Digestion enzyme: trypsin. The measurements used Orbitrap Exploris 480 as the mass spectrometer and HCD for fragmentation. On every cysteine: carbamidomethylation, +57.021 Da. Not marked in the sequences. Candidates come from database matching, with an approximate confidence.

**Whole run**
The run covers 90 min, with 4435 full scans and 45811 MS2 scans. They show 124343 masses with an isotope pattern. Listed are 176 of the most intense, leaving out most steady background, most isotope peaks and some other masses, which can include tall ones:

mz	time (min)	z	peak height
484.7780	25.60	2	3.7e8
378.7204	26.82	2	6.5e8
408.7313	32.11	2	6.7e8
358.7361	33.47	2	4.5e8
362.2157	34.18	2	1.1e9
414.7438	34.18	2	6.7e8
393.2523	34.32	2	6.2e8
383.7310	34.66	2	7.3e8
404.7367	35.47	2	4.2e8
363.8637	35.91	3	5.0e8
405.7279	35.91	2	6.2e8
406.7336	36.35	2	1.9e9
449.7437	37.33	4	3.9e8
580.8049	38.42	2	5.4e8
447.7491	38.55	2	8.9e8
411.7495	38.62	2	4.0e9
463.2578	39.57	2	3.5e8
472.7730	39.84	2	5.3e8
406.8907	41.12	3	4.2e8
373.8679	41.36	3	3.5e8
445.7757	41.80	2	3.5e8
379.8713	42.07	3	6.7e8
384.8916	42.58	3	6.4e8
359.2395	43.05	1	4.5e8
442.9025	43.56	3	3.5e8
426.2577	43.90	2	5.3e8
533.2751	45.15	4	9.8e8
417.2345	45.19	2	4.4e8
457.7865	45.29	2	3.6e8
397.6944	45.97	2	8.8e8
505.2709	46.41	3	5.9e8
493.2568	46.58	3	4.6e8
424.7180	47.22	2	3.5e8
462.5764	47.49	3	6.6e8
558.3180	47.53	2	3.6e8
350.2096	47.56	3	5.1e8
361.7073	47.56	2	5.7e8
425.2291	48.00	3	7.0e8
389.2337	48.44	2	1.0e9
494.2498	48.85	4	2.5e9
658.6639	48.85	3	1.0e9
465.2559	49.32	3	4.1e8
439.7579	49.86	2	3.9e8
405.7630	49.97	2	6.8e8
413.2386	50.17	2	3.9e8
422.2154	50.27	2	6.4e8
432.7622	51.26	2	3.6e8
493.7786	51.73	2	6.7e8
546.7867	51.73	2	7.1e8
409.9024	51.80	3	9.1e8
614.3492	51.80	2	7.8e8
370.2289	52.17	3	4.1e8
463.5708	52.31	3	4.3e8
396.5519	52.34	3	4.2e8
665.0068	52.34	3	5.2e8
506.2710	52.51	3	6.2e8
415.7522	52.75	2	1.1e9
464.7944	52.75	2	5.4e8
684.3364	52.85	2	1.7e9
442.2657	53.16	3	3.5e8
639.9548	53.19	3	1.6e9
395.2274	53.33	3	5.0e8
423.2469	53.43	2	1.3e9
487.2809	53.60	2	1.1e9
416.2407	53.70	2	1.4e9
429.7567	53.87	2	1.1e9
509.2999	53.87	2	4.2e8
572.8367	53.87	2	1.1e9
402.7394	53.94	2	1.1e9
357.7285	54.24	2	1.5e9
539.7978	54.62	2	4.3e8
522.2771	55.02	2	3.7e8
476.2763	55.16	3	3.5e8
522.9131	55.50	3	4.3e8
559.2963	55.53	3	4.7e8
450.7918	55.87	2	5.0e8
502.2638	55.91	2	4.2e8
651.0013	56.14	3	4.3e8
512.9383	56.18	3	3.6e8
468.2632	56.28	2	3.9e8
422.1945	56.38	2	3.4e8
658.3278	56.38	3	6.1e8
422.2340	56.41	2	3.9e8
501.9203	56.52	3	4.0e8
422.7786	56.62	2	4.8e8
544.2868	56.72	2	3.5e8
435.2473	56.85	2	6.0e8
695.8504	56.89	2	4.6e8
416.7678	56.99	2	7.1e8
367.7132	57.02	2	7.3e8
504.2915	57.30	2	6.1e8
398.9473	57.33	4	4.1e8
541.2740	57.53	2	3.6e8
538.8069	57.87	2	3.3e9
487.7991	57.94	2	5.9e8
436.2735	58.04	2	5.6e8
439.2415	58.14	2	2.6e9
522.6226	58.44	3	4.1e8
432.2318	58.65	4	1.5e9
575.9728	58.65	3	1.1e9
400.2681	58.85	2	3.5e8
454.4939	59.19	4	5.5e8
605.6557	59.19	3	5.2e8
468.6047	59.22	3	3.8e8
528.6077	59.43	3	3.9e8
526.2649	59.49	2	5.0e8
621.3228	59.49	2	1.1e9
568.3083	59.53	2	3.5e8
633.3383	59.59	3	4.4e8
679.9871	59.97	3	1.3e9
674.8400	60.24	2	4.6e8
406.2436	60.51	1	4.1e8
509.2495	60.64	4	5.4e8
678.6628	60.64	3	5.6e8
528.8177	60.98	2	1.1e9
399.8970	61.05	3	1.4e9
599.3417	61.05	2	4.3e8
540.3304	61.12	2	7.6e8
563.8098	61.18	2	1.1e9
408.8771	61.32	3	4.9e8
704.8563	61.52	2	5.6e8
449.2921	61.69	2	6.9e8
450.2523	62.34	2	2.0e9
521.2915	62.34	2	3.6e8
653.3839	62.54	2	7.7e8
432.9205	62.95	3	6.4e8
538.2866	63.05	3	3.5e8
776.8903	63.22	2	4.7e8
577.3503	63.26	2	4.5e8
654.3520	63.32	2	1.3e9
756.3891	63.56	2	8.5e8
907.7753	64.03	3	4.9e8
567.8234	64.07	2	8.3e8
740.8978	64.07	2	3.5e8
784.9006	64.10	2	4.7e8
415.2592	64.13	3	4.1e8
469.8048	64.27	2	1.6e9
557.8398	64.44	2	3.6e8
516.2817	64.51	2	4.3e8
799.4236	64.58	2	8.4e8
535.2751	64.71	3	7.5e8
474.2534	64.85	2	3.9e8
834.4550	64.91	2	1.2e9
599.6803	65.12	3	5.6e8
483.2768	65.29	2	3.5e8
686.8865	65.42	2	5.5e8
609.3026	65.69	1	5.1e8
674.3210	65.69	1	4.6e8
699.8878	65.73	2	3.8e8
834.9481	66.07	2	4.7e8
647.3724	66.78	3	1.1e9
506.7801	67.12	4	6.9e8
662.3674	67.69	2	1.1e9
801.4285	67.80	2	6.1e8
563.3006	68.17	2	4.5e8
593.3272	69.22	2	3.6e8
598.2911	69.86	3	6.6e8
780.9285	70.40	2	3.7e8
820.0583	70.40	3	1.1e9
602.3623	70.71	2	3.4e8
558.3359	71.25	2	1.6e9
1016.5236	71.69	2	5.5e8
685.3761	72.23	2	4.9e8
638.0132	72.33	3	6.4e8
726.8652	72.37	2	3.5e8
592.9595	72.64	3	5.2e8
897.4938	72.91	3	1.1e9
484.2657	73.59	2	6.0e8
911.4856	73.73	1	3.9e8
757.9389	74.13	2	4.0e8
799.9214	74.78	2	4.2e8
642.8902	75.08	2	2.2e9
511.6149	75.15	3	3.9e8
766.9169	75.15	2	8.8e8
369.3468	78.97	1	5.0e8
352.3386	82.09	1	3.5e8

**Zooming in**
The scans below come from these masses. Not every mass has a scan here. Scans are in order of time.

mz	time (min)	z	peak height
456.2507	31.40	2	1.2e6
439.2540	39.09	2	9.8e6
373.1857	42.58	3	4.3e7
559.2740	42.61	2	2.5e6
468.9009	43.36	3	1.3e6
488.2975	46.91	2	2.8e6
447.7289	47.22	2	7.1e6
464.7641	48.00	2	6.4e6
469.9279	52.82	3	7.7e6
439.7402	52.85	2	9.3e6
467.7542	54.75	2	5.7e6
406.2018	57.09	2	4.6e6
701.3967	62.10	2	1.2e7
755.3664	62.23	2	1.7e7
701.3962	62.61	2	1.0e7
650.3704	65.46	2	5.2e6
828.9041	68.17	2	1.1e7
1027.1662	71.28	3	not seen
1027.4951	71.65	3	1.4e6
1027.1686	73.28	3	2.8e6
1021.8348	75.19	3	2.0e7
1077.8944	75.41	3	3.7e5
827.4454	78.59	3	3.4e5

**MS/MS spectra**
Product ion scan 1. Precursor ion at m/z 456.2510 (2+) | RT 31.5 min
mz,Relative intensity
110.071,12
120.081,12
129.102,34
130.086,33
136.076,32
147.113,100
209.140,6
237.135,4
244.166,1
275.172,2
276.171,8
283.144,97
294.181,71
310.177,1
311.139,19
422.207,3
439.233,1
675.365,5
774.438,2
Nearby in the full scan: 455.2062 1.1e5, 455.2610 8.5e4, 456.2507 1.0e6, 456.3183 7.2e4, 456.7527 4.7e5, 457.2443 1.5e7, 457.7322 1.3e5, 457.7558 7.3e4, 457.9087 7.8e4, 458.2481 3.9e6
Peak identities: imm(H) at 110.071, y1-H2O at 129.102, y1-NH3 at 130.086, y1 at 147.113, a2 at 209.140, b2 at 237.135, y3 at 275.172, y7 at 675.365, y8 at 774.438
Potential peptides:
* HVSAIEGAK, confident, 99%

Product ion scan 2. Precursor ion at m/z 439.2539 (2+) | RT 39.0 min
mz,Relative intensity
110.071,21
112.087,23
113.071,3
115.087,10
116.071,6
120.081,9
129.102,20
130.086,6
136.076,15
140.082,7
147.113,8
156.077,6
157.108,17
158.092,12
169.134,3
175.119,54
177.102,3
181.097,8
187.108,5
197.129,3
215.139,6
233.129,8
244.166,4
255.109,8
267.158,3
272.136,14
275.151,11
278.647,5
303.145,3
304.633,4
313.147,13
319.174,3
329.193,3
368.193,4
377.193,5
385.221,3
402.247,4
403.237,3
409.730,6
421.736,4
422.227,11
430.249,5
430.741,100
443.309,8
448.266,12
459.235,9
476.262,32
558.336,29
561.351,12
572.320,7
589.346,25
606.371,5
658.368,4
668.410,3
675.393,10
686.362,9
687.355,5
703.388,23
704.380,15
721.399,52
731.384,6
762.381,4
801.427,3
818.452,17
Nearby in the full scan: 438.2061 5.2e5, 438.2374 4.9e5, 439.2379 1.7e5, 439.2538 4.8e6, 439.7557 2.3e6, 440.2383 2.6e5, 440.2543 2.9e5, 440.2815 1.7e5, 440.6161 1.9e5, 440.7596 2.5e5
Peak identities: imm(R-NH3) at 112.087, imm(Y) at 136.076, y1-H2O at 157.108, y1-NH3 at 158.092, y1 at 175.119, y2-NH3 at 272.136, b2-NH3 at 303.145, b3 at 377.193, y3-NH3 at 385.221, y3 at 402.247, precursor-H2O²⁺ at 430.249, precursor-NH3²⁺ at 430.741, a4 at 448.266, b4-NH3 at 459.235, b4 at 476.262, y5 at 558.336, a5 at 561.351, b5-NH3 at 572.320, b5 at 589.346, a6 at 675.393, b6-NH3 at 686.362, b6 at 703.388, y6 at 721.399
Potential peptides:
* RYGVLNR, confident, 99%

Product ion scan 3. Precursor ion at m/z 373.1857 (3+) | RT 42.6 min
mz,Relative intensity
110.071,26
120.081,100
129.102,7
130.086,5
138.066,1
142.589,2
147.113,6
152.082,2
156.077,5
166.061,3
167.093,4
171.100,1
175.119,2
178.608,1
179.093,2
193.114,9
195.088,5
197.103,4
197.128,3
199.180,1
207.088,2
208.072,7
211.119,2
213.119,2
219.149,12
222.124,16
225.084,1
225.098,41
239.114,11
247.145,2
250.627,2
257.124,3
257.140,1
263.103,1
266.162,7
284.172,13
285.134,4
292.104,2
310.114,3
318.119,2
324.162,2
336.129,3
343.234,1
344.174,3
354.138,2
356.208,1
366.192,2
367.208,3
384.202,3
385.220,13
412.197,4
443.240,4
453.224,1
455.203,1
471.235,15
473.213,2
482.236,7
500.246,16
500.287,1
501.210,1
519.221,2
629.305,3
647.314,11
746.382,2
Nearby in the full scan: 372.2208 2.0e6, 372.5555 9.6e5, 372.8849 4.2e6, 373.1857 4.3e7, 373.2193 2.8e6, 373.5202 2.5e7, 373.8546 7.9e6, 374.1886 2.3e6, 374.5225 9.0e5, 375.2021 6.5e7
Peak identities: imm(H) at 110.071, imm(F) at 120.081, y1-H2O at 129.102, y1-NH3 at 130.086, y2²⁺ at 142.589, y1 at 147.113, y3²⁺ at 193.114, a2 at 197.103, b2-H2O at 207.088, int(TH-CO) at 211.119, int(FV-CO) at 219.149, b2 at 225.098, int(TH) at 239.114, int(FV) at 247.145, y4²⁺ at 250.627, int(HF-CO) at 257.140, int(FD) at 263.103, y2-H2O at 266.162, y2 at 284.172, int(HF) at 285.134, y5²⁺ at 324.162, int(DTH-H2O) at 336.129, a3 at 344.174, int(DTH) at 354.138, y3-H2O at 367.208, int(HFV) at 384.202, y3 at 385.220, a4 at 443.240, b4-H2O at 453.224, b4 at 471.235, y4-H2O at 482.236, y4 at 500.246, int(FDTH) at 501.210, y5-H2O at 629.305, y5 at 647.314, y6 at 746.382
Potential peptides:
* SHFVFDTHK, confident, 99%

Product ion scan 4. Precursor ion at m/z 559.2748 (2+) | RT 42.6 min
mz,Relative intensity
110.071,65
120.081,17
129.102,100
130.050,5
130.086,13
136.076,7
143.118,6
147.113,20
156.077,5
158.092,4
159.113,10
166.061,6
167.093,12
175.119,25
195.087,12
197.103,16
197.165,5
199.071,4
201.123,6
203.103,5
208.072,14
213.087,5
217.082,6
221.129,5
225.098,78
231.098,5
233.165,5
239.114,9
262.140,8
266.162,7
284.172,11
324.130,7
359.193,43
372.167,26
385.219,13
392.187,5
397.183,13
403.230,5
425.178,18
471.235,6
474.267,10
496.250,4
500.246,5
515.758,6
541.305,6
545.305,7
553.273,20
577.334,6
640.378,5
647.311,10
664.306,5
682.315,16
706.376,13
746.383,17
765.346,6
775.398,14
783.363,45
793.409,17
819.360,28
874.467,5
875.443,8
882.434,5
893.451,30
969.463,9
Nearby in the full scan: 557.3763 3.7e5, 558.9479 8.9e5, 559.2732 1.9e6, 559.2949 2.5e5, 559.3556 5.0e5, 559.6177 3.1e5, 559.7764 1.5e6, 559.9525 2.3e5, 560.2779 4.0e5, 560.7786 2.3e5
Same neutral mass as scan 3, at another charge and at about the same time. The peaks in common include scan 3's b2, b4, y1, y2, y3, y4, y5 and y6.
Peak identities: imm(H) at 110.071, imm(F) at 120.081, y1-H2O at 129.102, y1-NH3 at 130.086, y1 at 147.113, a2 at 197.103, b2 at 225.098, y2-H2O at 266.162, y2 at 284.172, b3 at 372.167, y3 at 385.219, b4 at 471.235, y4 at 500.246, y8²⁺ at 515.758, y5 at 647.311, y6 at 746.383, y7-H2O at 875.443, y7 at 893.451
Potential peptides:
* SHFVFDTHK, confident, 99%
Likely also present: KLFTSESVTEGHPDK [z=3] - y2 at 262.140, y3 at 359.193, y4 at 496.250, y5 at 553.273, b5 at 577.334, y6 at 682.315, b6 at 706.376, y7 at 783.363, b7 at 793.409, y8 at 882.434, y9 at 969.463

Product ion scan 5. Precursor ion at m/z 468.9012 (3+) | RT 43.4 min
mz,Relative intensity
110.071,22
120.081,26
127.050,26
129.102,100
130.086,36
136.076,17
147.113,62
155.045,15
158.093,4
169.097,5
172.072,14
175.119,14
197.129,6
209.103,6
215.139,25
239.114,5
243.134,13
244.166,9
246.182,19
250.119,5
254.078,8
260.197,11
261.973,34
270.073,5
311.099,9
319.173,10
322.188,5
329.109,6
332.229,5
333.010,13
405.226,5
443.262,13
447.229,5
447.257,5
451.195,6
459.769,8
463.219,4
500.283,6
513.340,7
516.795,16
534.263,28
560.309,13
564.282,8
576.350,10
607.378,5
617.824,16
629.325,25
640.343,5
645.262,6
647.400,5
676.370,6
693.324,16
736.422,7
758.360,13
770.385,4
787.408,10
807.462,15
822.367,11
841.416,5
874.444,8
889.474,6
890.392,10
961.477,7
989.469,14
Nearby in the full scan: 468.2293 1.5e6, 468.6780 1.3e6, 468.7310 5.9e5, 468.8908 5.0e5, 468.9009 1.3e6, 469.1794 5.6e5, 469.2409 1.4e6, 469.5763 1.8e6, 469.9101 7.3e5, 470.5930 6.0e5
Peak identities: imm(H) at 110.071, imm(Y) at 136.076, y1-NH3 at 158.093, y1 at 175.119, a2 at 250.119, y3 at 319.173, y4 at 447.229, y5 at 534.263, b5 at 645.262, y8 at 889.474
Potential peptides:
* NYTHELISQSGR, probable, 95%

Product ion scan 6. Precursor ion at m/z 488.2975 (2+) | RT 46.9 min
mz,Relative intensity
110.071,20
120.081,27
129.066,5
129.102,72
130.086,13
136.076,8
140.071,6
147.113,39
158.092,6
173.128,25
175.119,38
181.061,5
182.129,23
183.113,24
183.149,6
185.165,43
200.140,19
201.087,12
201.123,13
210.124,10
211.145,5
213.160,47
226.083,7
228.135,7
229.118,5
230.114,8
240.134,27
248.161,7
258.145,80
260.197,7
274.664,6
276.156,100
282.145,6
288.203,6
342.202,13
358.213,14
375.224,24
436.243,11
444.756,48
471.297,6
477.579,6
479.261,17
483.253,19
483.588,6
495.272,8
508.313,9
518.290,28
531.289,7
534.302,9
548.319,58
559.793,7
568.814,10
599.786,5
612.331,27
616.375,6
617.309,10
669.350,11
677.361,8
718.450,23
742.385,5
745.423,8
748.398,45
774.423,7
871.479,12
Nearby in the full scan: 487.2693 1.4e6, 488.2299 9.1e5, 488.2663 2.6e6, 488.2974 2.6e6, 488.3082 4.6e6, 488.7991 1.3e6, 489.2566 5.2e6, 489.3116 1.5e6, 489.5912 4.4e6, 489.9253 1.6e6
Peak identities: imm(F) at 120.081, y1-H2O at 129.102, y1-NH3 at 130.086, y1 at 147.113, b2-H2O at 240.134, y2 at 248.161, b2 at 258.145, y4 at 508.313, y6 at 718.450
Potential peptides:
* KEPIFITK, probable, 95%

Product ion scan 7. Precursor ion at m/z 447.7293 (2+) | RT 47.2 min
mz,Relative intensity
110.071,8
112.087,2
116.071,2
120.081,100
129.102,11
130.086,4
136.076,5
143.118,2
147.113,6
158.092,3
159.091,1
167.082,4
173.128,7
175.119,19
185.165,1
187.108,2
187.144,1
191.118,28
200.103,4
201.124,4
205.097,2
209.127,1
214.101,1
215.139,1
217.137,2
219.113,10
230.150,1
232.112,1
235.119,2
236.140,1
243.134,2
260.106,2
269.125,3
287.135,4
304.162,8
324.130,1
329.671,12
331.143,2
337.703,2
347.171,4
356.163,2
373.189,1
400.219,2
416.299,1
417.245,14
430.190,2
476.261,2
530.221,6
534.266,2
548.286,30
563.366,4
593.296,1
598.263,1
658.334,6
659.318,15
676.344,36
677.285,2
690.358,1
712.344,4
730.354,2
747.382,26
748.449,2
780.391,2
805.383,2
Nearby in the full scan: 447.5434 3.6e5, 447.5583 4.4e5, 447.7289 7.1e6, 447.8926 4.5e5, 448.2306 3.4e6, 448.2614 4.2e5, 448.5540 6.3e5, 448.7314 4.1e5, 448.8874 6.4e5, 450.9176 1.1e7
Peak identities: imm(R-NH3) at 112.087, imm(F) at 120.081, y1-NH3 at 158.092, y1 at 175.119, a2 at 191.118, int(AQ) at 200.103, int(IE-CO) at 215.139, b2 at 219.113, int(QM-CO) at 232.112, int(IE) at 243.134, int(QM) at 260.106, y2-NH3 at 287.135, y2 at 304.162, y5-H2O²⁺ at 329.671, int(AQM) at 331.143, b3 at 347.171, int(QMI) at 373.189, y3-NH3 at 400.219, y3 at 417.245, y4 at 548.286, y5-H2O at 658.334, y5-NH3 at 659.318, y5 at 676.344, y6-NH3 at 730.354, y6 at 747.382
Potential peptides:
* FAQMIER, confident, 99%

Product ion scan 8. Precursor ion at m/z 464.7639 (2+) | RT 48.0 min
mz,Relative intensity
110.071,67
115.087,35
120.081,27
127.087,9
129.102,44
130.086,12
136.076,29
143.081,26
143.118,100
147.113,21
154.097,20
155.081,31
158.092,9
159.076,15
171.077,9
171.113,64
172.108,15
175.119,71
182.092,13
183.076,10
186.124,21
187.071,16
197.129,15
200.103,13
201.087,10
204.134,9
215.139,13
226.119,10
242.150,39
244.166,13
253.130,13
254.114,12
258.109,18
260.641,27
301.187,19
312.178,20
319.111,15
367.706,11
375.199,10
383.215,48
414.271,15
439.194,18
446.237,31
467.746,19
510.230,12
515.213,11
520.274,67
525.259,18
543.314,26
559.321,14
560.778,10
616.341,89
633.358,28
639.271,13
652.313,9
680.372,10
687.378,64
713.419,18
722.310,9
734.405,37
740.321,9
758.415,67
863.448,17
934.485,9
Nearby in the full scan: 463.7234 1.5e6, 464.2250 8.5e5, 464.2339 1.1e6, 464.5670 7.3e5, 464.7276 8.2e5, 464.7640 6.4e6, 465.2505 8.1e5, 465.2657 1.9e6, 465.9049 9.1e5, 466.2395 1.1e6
Peak identities: a2 at 143.118, y1-NH3 at 158.092, b2 at 171.113, y1 at 175.119, int(AAG) at 200.103, b3 at 242.150, y3 at 375.199, y4 at 446.237, y5 at 559.321, y6 at 616.341, y7 at 687.378, y8 at 758.415
Potential peptides:
* GLAAGLAAER, confident, 99%

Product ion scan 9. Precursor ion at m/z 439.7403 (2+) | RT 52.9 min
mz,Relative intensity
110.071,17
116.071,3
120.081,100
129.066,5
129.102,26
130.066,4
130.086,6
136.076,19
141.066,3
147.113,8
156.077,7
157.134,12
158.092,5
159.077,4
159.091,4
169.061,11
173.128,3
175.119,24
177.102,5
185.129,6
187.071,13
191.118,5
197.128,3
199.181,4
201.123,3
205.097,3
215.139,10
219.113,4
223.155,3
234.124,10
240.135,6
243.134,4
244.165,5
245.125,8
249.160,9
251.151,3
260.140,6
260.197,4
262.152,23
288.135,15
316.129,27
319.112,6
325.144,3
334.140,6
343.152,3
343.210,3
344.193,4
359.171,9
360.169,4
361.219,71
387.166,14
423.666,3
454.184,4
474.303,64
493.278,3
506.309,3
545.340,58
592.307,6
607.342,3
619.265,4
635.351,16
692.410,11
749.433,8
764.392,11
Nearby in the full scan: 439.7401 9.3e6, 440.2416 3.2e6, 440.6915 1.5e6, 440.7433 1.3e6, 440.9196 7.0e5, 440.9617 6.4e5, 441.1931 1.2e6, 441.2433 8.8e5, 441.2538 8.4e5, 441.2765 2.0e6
Peak identities: imm(F) at 120.081, int(AI-CO) at 157.134, y1-NH3 at 158.092, a2 at 159.077, b2-H2O at 169.061, y1 at 175.119, int(GF-CO) at 177.102, int(AI) at 185.129, b2 at 187.071, int(FA-CO) at 191.118, int(GF) at 205.097, int(FA) at 219.113, y2-NH3 at 245.125, y2 at 262.152, b3-H2O at 316.129, b3 at 334.140, y3-H2O at 343.210, y3-NH3 at 344.193, y3 at 361.219, b4-H2O at 387.166, y4 at 474.303, y5 at 545.340, y6 at 692.410, y7 at 749.433
Potential peptides:
* EGFAIVSR, confident, 99%

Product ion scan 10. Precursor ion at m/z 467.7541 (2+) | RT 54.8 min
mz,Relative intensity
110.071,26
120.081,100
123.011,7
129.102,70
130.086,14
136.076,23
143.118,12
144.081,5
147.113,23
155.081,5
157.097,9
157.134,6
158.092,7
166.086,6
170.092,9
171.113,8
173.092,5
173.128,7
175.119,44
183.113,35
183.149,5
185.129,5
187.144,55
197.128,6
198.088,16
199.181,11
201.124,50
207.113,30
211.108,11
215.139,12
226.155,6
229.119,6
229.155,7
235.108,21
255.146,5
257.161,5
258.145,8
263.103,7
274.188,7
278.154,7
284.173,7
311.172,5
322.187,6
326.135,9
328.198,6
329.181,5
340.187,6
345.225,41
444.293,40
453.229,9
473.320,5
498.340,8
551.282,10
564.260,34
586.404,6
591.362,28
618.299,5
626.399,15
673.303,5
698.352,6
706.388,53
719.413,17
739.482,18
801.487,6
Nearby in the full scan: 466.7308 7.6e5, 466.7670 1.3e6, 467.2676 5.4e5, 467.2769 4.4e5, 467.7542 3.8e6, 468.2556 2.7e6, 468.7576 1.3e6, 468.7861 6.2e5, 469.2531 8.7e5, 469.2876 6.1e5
Peak identities: imm(F) at 120.081, y1-NH3 at 158.092, y1 at 175.119, a2 at 201.124, b2-H2O at 211.108, b2 at 229.119, y2-NH3 at 257.161, y2 at 274.188, b3-H2O at 326.135, y3-NH3 at 328.198, y3 at 345.225, y4 at 444.293, y5 at 591.362, y6 at 706.388
Potential peptides:
* EVDFVAVR, confident, 98%

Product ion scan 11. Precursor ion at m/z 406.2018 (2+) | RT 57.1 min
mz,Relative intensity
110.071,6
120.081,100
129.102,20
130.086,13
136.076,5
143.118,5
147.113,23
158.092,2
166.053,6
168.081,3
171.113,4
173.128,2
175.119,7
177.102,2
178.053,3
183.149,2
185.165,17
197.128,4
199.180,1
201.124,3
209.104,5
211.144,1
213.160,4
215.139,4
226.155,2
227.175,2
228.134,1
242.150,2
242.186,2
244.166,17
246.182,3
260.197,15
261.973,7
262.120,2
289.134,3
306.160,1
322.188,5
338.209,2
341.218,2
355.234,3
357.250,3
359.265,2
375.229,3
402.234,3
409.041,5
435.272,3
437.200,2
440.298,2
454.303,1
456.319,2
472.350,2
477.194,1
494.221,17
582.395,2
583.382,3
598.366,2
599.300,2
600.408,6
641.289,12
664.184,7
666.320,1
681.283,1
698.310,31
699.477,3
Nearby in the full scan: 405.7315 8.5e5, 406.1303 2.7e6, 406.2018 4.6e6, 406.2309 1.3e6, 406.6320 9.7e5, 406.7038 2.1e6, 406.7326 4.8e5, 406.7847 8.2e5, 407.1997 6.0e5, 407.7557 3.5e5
Peak identities: imm(F) at 120.081, a2 at 143.118, y1-NH3 at 158.092, b2 at 171.113, y1 at 175.119, int(GFG) at 262.120, y2-NH3 at 289.134, y2 at 306.160, y3 at 437.200, y4-NH3 at 477.194, y4 at 494.221, y5 at 641.289, y6-NH3 at 681.283, y6 at 698.310
Potential peptides:
* LGFGMMR, confident, 99%

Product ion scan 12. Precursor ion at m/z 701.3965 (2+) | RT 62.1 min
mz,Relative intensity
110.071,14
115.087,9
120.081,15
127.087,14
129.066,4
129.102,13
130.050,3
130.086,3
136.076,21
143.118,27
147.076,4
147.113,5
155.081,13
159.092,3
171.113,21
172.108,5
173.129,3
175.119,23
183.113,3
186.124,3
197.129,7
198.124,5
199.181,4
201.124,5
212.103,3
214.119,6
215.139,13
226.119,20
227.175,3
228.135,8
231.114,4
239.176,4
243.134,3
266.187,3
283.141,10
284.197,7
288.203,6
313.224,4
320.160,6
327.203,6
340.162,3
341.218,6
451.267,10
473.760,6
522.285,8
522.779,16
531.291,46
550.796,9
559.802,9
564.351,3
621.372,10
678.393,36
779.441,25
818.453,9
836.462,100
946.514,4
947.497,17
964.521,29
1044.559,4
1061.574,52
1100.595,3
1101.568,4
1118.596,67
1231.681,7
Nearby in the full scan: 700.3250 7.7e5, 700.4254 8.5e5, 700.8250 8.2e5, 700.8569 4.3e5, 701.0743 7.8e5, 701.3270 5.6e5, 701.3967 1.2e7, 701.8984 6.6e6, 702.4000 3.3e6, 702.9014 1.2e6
Peak identities: int(GP-CO) at 127.087, imm(Y) at 136.076, a2 at 143.118, int(GP) at 155.081, b2 at 171.113, y1 at 175.119, int(PQ-CO) at 198.124, int(LL-CO) at 199.181, int(PQ) at 226.119, int(LL) at 227.175, int(GGL) at 228.135, b3-H2O at 266.187, int(GPQ) at 283.141, b3 at 284.197, y2 at 288.203, a4 at 313.224, int(GPQG) at 340.162, b4 at 341.218, y3 at 451.267, y9-H2O²⁺ at 473.760, y10-H2O²⁺ at 522.285, y10-NH3²⁺ at 522.779, y10²⁺ at 531.291, y11-H2O²⁺ at 550.796, y11²⁺ at 559.802, y4 at 564.351, y5 at 621.372, y6 at 678.393, y7 at 779.441, y8-H2O at 818.453, y8 at 836.462, y9-H2O at 946.514, y9-NH3 at 947.497, y9 at 964.521, y10 at 1061.574, y11-H2O at 1100.595, y11-NH3 at 1101.568, y11 at 1118.596, y12 at 1231.681
Potential peptides:
* GLLGPQGTGGLYIR, probable, 95%

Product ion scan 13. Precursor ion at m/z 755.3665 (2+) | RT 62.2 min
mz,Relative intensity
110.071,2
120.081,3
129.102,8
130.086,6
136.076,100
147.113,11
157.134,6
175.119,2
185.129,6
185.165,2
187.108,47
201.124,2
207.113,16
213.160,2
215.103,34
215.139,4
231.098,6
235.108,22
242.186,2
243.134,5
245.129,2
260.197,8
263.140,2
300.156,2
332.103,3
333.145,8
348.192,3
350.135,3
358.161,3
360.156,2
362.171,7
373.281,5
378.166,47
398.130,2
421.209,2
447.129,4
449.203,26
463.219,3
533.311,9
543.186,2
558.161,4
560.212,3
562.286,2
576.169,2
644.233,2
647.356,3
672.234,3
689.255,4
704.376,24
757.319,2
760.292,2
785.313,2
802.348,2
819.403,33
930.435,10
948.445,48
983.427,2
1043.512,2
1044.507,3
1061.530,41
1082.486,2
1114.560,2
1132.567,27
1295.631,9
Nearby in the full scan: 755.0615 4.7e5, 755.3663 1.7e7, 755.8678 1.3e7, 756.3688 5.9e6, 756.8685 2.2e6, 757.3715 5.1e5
Peak identities: y1-H2O at 129.102, y1-NH3 at 130.086, imm(Y) at 136.076, y1 at 147.113, int(AL-CO) at 157.134, int(AL) at 185.129, a2 at 187.108, int(YA-CO) at 207.113, b2 at 215.103, int(LE-CO) at 215.139, int(YA) at 235.108, y2-H2O at 242.186, int(LE) at 243.134, y2 at 260.197, int(VY) at 263.140, int(GNC) at 332.103, int(YAL) at 348.192, int(LED) at 358.161, b3-H2O at 360.156, y3 at 373.281, b3 at 378.166, a4 at 421.209, int(DGNC) at 447.129, b4 at 449.203, y4 at 533.311, b5 at 562.286, y5 at 647.356, y6 at 704.376, y7 at 819.403, y8-H2O at 930.435, y8 at 948.445, y9-H2O at 1043.512, y9-NH3 at 1044.507, y9 at 1061.530, y10-H2O at 1114.560, y10 at 1132.567, y11 at 1295.631
Potential peptides:
* DVYALEDGNCLLK, confident, 99%

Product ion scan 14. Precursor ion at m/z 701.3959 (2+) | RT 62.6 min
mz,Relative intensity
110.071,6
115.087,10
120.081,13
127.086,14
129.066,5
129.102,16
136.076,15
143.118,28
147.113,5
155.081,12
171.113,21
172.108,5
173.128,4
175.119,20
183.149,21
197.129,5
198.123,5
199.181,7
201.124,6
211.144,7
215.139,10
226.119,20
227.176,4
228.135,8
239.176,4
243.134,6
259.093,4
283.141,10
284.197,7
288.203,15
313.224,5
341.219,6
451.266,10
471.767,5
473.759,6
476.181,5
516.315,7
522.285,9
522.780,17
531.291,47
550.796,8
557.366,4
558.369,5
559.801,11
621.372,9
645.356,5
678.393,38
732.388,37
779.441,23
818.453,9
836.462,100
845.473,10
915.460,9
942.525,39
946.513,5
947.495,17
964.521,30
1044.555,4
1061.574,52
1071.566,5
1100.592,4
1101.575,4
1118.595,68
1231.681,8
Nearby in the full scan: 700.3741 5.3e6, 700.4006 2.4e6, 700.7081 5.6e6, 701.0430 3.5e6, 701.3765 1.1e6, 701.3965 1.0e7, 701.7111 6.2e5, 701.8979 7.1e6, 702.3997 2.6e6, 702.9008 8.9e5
The same precursor as scan 12. Recurring here: scan 12's y7, y8, y9, y10, y10²⁺, y11, y11²⁺ and y12.
Peak identities: int(GP-CO) at 127.086, imm(Y) at 136.076, a2 at 143.118, int(GP) at 155.081, b2 at 171.113, y1 at 175.119, int(PQ-CO) at 198.123, int(LL-CO) at 199.181, int(PQ) at 226.119, int(LL) at 227.176, int(GGL) at 228.135, int(GPQ) at 283.141, b3 at 284.197, y2 at 288.203, a4 at 313.224, b4 at 341.219, y3 at 451.266, y9-H2O²⁺ at 473.759, y10-H2O²⁺ at 522.285, y10-NH3²⁺ at 522.780, y10²⁺ at 531.291, y11-H2O²⁺ at 550.796, y11²⁺ at 559.801, y5 at 621.372, y6 at 678.393, y7 at 779.441, y8-H2O at 818.453, y8 at 836.462, y9-H2O at 946.513, y9-NH3 at 947.495, y9 at 964.521, y10-NH3 at 1044.555, y10 at 1061.574, y11-H2O at 1100.592, y11-NH3 at 1101.575, y11 at 1118.595, y12 at 1231.681
Potential peptides:
* GLLGPQGTGGLYIR, probable, 95%
Likely also present: GAEM(ox)AKPTLLEPISEVEIR [z=3] - b2 at 129.066, b5 at 476.181, y4 at 516.315, y5 at 645.356, y6 at 732.388, y7 at 845.473, b9 at 915.460, y8 at 942.525, y9 at 1071.566

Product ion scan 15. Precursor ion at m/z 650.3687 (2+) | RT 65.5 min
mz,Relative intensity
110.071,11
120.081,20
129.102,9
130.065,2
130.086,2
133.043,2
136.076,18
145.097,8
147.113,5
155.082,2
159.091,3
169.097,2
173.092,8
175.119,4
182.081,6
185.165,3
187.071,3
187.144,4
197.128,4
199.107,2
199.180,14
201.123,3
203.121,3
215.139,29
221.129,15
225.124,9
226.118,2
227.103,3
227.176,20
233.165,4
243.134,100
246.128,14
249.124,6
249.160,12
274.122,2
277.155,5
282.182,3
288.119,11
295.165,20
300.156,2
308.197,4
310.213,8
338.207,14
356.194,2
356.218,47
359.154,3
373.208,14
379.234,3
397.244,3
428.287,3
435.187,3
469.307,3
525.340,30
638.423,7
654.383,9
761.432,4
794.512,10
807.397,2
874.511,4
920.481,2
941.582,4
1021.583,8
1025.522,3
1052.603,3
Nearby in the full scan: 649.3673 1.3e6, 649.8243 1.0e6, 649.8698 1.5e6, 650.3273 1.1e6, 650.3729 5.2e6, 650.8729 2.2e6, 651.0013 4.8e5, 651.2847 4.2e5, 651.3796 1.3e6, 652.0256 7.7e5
Peak identities: imm(F) at 120.081, y1-H2O at 129.102, y1-NH3 at 130.086, a2 at 145.097, y1 at 147.113, b2-H2O at 155.082, b2 at 173.092, y2-NH3 at 201.123, b3 at 288.119, b4 at 359.154, y4 at 428.287, y5 at 525.340, y6 at 638.423, y8 at 794.512, y9 at 941.582
Potential peptides:
* TADAFGVLPPIAK, confident, 99%

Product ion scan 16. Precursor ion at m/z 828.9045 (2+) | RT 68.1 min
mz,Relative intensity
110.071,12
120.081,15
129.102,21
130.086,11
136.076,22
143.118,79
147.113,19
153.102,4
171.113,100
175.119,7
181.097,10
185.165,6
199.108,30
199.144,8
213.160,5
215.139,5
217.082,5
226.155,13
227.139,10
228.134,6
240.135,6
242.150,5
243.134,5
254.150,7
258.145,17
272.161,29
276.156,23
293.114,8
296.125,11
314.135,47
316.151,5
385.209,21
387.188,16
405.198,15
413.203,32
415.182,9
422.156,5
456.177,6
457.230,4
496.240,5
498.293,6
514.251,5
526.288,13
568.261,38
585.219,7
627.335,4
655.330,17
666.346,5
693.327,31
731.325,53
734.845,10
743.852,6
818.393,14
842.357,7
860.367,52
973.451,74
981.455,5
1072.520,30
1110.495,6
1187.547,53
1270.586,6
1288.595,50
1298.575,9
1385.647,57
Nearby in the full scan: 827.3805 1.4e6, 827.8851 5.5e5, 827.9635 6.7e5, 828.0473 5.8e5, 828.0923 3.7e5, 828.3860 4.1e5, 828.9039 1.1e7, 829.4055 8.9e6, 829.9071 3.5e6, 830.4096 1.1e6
Peak identities: y1-H2O at 129.102, y1-NH3 at 130.086, imm(Y) at 136.076, a2 at 143.118, y1 at 147.113, b2-H2O at 153.102, b2 at 171.113, int(TP-H2O) at 181.097, int(VL-CO) at 185.165, int(TP) at 199.108, int(VL) at 213.160, int(LT) at 215.139, int(TD) at 217.082, int(LE) at 243.134, b3-H2O at 254.150, y2-H2O at 258.145, b3 at 272.161, y2 at 276.156, int(EY) at 293.114, int(PTD-H2O) at 296.125, int(PTD) at 314.135, int(TDV) at 316.151, y3-H2O at 387.188, y3 at 405.198, int(PTDV) at 413.203, int(TPTD) at 415.182, int(YEE) at 422.156, int(EYY) at 456.177, int(DVLE) at 457.230, int(PTDVL) at 526.288, y4 at 568.261, int(EYYE) at 585.219, int(PTDVLE) at 655.330, b7-H2O at 666.346, y11²⁺ at 693.327, y5 at 731.325, y12-H2O²⁺ at 734.845, y12²⁺ at 743.852, y6-H2O at 842.357, y6 at 860.367, y7 at 973.451, y8 at 1072.520, y9 at 1187.547, y10-H2O at 1270.586, y10 at 1288.595, y11 at 1385.647
Potential peptides:
* GLTPTDVLEYYEEK, confident, 99%

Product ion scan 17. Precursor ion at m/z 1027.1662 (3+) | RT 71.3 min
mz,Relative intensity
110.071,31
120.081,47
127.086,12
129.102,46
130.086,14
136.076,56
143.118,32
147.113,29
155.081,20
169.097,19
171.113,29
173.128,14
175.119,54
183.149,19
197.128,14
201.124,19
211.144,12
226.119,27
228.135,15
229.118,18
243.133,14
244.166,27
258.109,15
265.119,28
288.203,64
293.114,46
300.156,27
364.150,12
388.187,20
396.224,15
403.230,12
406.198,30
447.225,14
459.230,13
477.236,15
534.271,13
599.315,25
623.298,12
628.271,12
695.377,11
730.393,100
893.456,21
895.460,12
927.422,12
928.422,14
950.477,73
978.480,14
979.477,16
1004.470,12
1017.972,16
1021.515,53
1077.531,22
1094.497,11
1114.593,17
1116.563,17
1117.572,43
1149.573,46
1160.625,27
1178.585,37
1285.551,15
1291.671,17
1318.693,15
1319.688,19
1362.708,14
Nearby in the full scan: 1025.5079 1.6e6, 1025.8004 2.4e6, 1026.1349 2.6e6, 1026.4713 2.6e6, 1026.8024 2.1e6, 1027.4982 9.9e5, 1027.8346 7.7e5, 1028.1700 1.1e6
Peak identities: imm(Y) at 136.076, int(IG-CO) at 143.118, int(AP) at 169.097, int(IG) at 171.113, y1 at 175.119, int(PI-CO) at 183.149, int(PV) at 197.128, int(DI-CO) at 201.124, int(PI) at 211.144, int(DI) at 229.118, int(IE) at 243.133, a2 at 265.119, y2 at 288.203, b2 at 293.114, int(GIE) at 300.156, b3-H2O at 388.187, int(PIGQ) at 396.224, y3 at 403.230, b3 at 406.198, int(VMDI) at 459.230, b4 at 477.236, y4 at 534.271, y6 at 730.393, y7 at 893.456, y8 at 950.477, y9 at 1021.515, y10 at 1149.573, y12 at 1319.688
Potential peptides:
* EYIAPIGQGIEEAM(ox)QNGIQAGYPVMDIR, probable, 90%

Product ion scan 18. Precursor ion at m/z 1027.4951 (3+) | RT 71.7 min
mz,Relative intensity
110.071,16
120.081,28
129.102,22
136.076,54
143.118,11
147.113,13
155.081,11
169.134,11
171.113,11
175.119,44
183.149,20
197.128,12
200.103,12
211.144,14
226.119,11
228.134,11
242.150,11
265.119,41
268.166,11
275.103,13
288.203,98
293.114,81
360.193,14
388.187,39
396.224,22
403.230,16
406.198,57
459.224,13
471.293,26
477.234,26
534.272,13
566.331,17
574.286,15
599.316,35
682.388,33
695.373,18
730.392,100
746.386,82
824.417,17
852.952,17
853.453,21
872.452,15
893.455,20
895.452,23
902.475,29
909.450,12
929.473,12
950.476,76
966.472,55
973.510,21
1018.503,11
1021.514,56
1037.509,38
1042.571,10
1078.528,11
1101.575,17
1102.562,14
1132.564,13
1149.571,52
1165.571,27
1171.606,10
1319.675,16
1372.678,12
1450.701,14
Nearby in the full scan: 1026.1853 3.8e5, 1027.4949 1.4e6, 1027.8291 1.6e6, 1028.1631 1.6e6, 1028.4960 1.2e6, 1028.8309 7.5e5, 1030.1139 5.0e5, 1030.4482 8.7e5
Relative to scan 17, this peptide measures about 0.99 Da heavier. The peaks in common include that scan's y3, y4, y6, y7, y8, y9, y10 and y12.
Peak identities: imm(Y) at 136.076, int(IG-CO) at 143.118, int(PV-CO) at 169.134, int(IG) at 171.113, y1 at 175.119, int(PI-CO) at 183.149, int(PV) at 197.128, int(QA) at 200.103, int(PI) at 211.144, int(IQ) at 242.150, a2 at 265.119, int(PIG) at 268.166, b2-H2O at 275.103, y2 at 288.203, b2 at 293.114, int(YPV) at 360.193, b3-H2O at 388.187, int(PIGQ) at 396.224, y3 at 403.230, b3 at 406.198, b4-H2O at 459.224, b4 at 477.234, y4 at 534.272, int(PIGQGI) at 566.331, b5 at 574.286, y6 at 730.392, b8 at 872.452, y7 at 893.455, b9 at 929.473, y8 at 950.476, y9 at 1021.514, y10 at 1149.571, b11 at 1171.606, y12 at 1319.675
Potential peptides:
* EYIAPIGQGIEEAM(ox)QN(deam)GIQAGYPVMDIR, probable, 85%
* EYIAPIGQGIEEAM(ox)Q(deam)NGIQAGYPVMDIR, unlikely, 5%

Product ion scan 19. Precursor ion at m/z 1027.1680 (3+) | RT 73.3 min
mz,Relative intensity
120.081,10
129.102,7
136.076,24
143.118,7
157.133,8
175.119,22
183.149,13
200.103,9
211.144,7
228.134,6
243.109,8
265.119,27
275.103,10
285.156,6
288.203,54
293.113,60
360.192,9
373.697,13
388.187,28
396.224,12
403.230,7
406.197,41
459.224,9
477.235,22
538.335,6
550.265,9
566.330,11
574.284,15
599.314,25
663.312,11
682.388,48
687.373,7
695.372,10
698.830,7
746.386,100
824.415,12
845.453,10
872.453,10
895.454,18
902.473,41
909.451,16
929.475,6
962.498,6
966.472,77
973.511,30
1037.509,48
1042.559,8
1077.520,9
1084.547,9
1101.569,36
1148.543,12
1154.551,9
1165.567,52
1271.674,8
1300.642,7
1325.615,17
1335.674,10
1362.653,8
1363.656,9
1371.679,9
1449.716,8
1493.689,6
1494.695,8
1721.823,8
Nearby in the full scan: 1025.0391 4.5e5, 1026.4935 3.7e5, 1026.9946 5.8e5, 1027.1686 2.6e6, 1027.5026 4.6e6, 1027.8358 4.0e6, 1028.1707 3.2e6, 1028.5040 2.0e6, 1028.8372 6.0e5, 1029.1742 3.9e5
The same precursor as scan 17, but 2 min later. A modification may sit on another residue here, which would move the fragments between the two sites. The peaks in common include that scan's b2, b3, b4, y1, y2 and y3.
Peak identities: imm(Y) at 136.076, y1 at 175.119, int(PI-CO) at 183.149, int(QA) at 200.103, int(PI) at 211.144, int(QN) at 243.109, a2 at 265.119, b2-H2O at 275.103, int(NGI) at 285.156, y2 at 288.203, b2 at 293.113, int(YPV) at 360.192, y6²⁺ at 373.697, b3-H2O at 388.187, int(PIGQ) at 396.224, y3 at 403.230, b3 at 406.197, b4-H2O at 459.224, b4 at 477.235, y4 at 550.265, int(PIGQGI) at 566.330, b5 at 574.284, y6-CH4SO at 682.388, b6 at 687.373, y6 at 746.386, y7-CH4SO at 845.453, b8 at 872.453, y8-CH4SO at 902.473, y7 at 909.451, b9 at 929.475, y8 at 966.472, y9-CH4SO at 973.511, y9 at 1037.509, b10 at 1042.559, y10-CH4SO at 1101.569, y10-NH3 at 1148.543, y10 at 1165.567, y12-CH4SO at 1271.674, b12 at 1300.642, y12 at 1335.674, b13 at 1371.679, y13 at 1449.716
Potential peptides:
* EYIAPIGQGIEEAMQNGIQAGYPVM(ox)DIR, confident, 99%

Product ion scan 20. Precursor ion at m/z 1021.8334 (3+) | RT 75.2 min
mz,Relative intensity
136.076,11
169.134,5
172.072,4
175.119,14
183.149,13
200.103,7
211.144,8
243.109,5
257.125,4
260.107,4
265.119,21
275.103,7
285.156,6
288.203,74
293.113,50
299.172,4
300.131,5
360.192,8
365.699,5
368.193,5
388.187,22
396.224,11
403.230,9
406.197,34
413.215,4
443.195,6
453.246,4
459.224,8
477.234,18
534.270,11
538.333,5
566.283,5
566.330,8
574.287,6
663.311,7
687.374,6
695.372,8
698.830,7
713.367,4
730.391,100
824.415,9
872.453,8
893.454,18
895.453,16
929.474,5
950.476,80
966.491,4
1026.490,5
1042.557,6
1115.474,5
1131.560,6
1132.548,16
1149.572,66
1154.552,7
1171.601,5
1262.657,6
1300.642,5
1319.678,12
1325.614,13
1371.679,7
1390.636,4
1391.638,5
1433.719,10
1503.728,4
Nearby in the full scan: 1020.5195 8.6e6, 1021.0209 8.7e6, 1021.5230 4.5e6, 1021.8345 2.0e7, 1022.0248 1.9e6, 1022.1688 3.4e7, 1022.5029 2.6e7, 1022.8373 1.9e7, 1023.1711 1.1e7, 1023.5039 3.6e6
Against scan 17, this peptide measures about 16.00 Da lighter. The peaks in common include scan 17's y2, y3, y4, y6, y7, y8, y10 and y12.
Peak identities: imm(Y) at 136.076, int(NG) at 172.072, y1 at 175.119, int(PI-CO) at 183.149, int(QA) at 200.103, int(PI) at 211.144, int(QN) at 243.109, int(QAG) at 257.125, int(MQ) at 260.107, a2 at 265.119, b2-H2O at 275.103, int(NGI) at 285.156, y2 at 288.203, b2 at 293.113, int(IGQ) at 299.172, int(QNG) at 300.131, int(YPV) at 360.192, y6²⁺ at 365.699, b3-H2O at 388.187, int(PIGQ) at 396.224, y3 at 403.230, b3 at 406.197, int(QNGI) at 413.215, int(PVMD) at 443.195, int(PIGQG) at 453.246, b4-H2O at 459.224, b4 at 477.234, y4 at 534.270, y10-H2O²⁺ at 566.283, int(PIGQGI) at 566.330, b5 at 574.287, b6 at 687.374, y6-NH3 at 713.367, y6 at 730.391, b8 at 872.453, y7 at 893.454, b9 at 929.474, y8 at 950.476, b10 at 1042.557, y10-H2O at 1131.560, y10-NH3 at 1132.548, y10 at 1149.572, b11 at 1171.601, y11 at 1262.657, b12 at 1300.642, y12 at 1319.678, b13 at 1371.679, y13 at 1433.719
Potential peptides:
* EYIAPIGQGIEEAMQNGIQAGYPVMDIR, confident, 99%

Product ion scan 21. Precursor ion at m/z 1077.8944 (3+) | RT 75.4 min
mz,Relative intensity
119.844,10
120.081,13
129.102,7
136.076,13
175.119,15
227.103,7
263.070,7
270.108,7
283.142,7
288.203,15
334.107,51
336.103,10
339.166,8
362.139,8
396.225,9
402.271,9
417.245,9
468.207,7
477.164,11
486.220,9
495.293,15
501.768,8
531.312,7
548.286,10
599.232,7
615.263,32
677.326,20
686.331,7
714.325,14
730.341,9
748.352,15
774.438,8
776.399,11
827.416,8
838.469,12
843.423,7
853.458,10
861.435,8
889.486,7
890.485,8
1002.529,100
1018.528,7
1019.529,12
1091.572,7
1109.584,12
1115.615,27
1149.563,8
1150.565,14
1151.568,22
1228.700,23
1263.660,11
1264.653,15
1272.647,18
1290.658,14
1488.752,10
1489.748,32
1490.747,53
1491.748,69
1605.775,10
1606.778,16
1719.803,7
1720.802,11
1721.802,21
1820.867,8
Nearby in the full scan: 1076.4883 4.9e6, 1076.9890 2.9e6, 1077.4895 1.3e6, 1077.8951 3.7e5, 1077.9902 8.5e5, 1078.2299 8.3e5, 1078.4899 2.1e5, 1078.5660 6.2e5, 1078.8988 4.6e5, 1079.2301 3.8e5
Peak identities: y1-H2O at 129.102, imm(Y) at 136.076, b3 at 283.142, b4 at 396.225, int(PGTTE) at 486.220, b5 at 495.293, y9²⁺ at 501.768, int(PGTTEE) at 615.263, y7 at 774.438, b8 at 838.469, y9 at 1002.529, b11-H2O at 1109.584, y10 at 1115.615, y11 at 1228.700, b12-H2O at 1272.647, b12 at 1290.658
Potential peptides:
* PGQLVTLESTTYPGTTEEVILPMLEQSGLK, probable, 90%

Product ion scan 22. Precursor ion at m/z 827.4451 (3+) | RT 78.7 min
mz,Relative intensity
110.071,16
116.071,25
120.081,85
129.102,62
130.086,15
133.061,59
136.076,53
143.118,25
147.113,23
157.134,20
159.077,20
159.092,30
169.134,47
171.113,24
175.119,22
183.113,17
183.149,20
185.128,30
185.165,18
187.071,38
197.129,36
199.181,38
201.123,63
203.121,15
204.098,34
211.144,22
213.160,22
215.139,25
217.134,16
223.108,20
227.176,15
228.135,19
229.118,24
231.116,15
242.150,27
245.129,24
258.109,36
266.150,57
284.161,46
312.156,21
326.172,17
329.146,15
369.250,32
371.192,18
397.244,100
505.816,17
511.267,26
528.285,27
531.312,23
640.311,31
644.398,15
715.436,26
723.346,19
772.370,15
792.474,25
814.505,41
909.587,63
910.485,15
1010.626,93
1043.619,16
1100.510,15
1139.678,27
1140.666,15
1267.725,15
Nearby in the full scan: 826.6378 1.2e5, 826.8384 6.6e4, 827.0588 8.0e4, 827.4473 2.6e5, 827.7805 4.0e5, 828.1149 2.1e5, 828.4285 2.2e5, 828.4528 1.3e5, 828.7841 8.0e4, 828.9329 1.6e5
Peak identities: y1-H2O at 129.102, y1-NH3 at 130.086, y1 at 147.113, a2 at 201.123, b2 at 229.118, b3-H2O at 312.156, int(EPV) at 326.172, int(QEA) at 329.146, int(EIQ) at 371.192, y10²⁺ at 505.816, y5 at 531.312, y6 at 644.398, y7 at 715.436, b7 at 772.370, y8 at 814.505, y10 at 1010.626, b10 at 1100.510, y11 at 1139.678, y12 at 1267.725
Potential peptides:
* EVTAEEIQEALQEPVVAIVEGVK, confident, 99%

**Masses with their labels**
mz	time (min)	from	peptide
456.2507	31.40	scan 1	HVSAIEGAK
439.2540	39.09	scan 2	RYGVLNR
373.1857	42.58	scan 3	SHFVFDTHK
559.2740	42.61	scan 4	SHFVFDTHK
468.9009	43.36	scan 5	NYTHELISQSGR
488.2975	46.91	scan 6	KEPIFITK
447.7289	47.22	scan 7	FAQMIER
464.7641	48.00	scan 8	GLAAGLAAER
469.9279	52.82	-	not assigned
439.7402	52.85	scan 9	EGFAIVSR
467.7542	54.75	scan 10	EVDFVAVR
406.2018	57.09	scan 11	LGFGMMR
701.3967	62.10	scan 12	GLLGPQGTGGLYIR
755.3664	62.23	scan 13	DVYALEDGNCLLK
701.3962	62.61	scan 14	GLLGPQGTGGLYIR
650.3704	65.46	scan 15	TADAFGVLPPIAK
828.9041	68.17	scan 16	GLTPTDVLEYYEEK
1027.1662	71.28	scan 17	EYIAPIGQGIEEAM(ox)QNGIQAGYPVMDIR
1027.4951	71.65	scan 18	EYIAPIGQGIEEAM(ox)QN(deam)GIQAGYPVMDIR
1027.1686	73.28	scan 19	EYIAPIGQGIEEAMQNGIQAGYPVM(ox)DIR
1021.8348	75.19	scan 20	EYIAPIGQGIEEAMQNGIQAGYPVMDIR
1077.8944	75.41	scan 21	PGQLVTLESTTYPGTTEEVILPMLEQSGLK
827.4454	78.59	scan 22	EVTAEEIQEALQEPVVAIVEGVK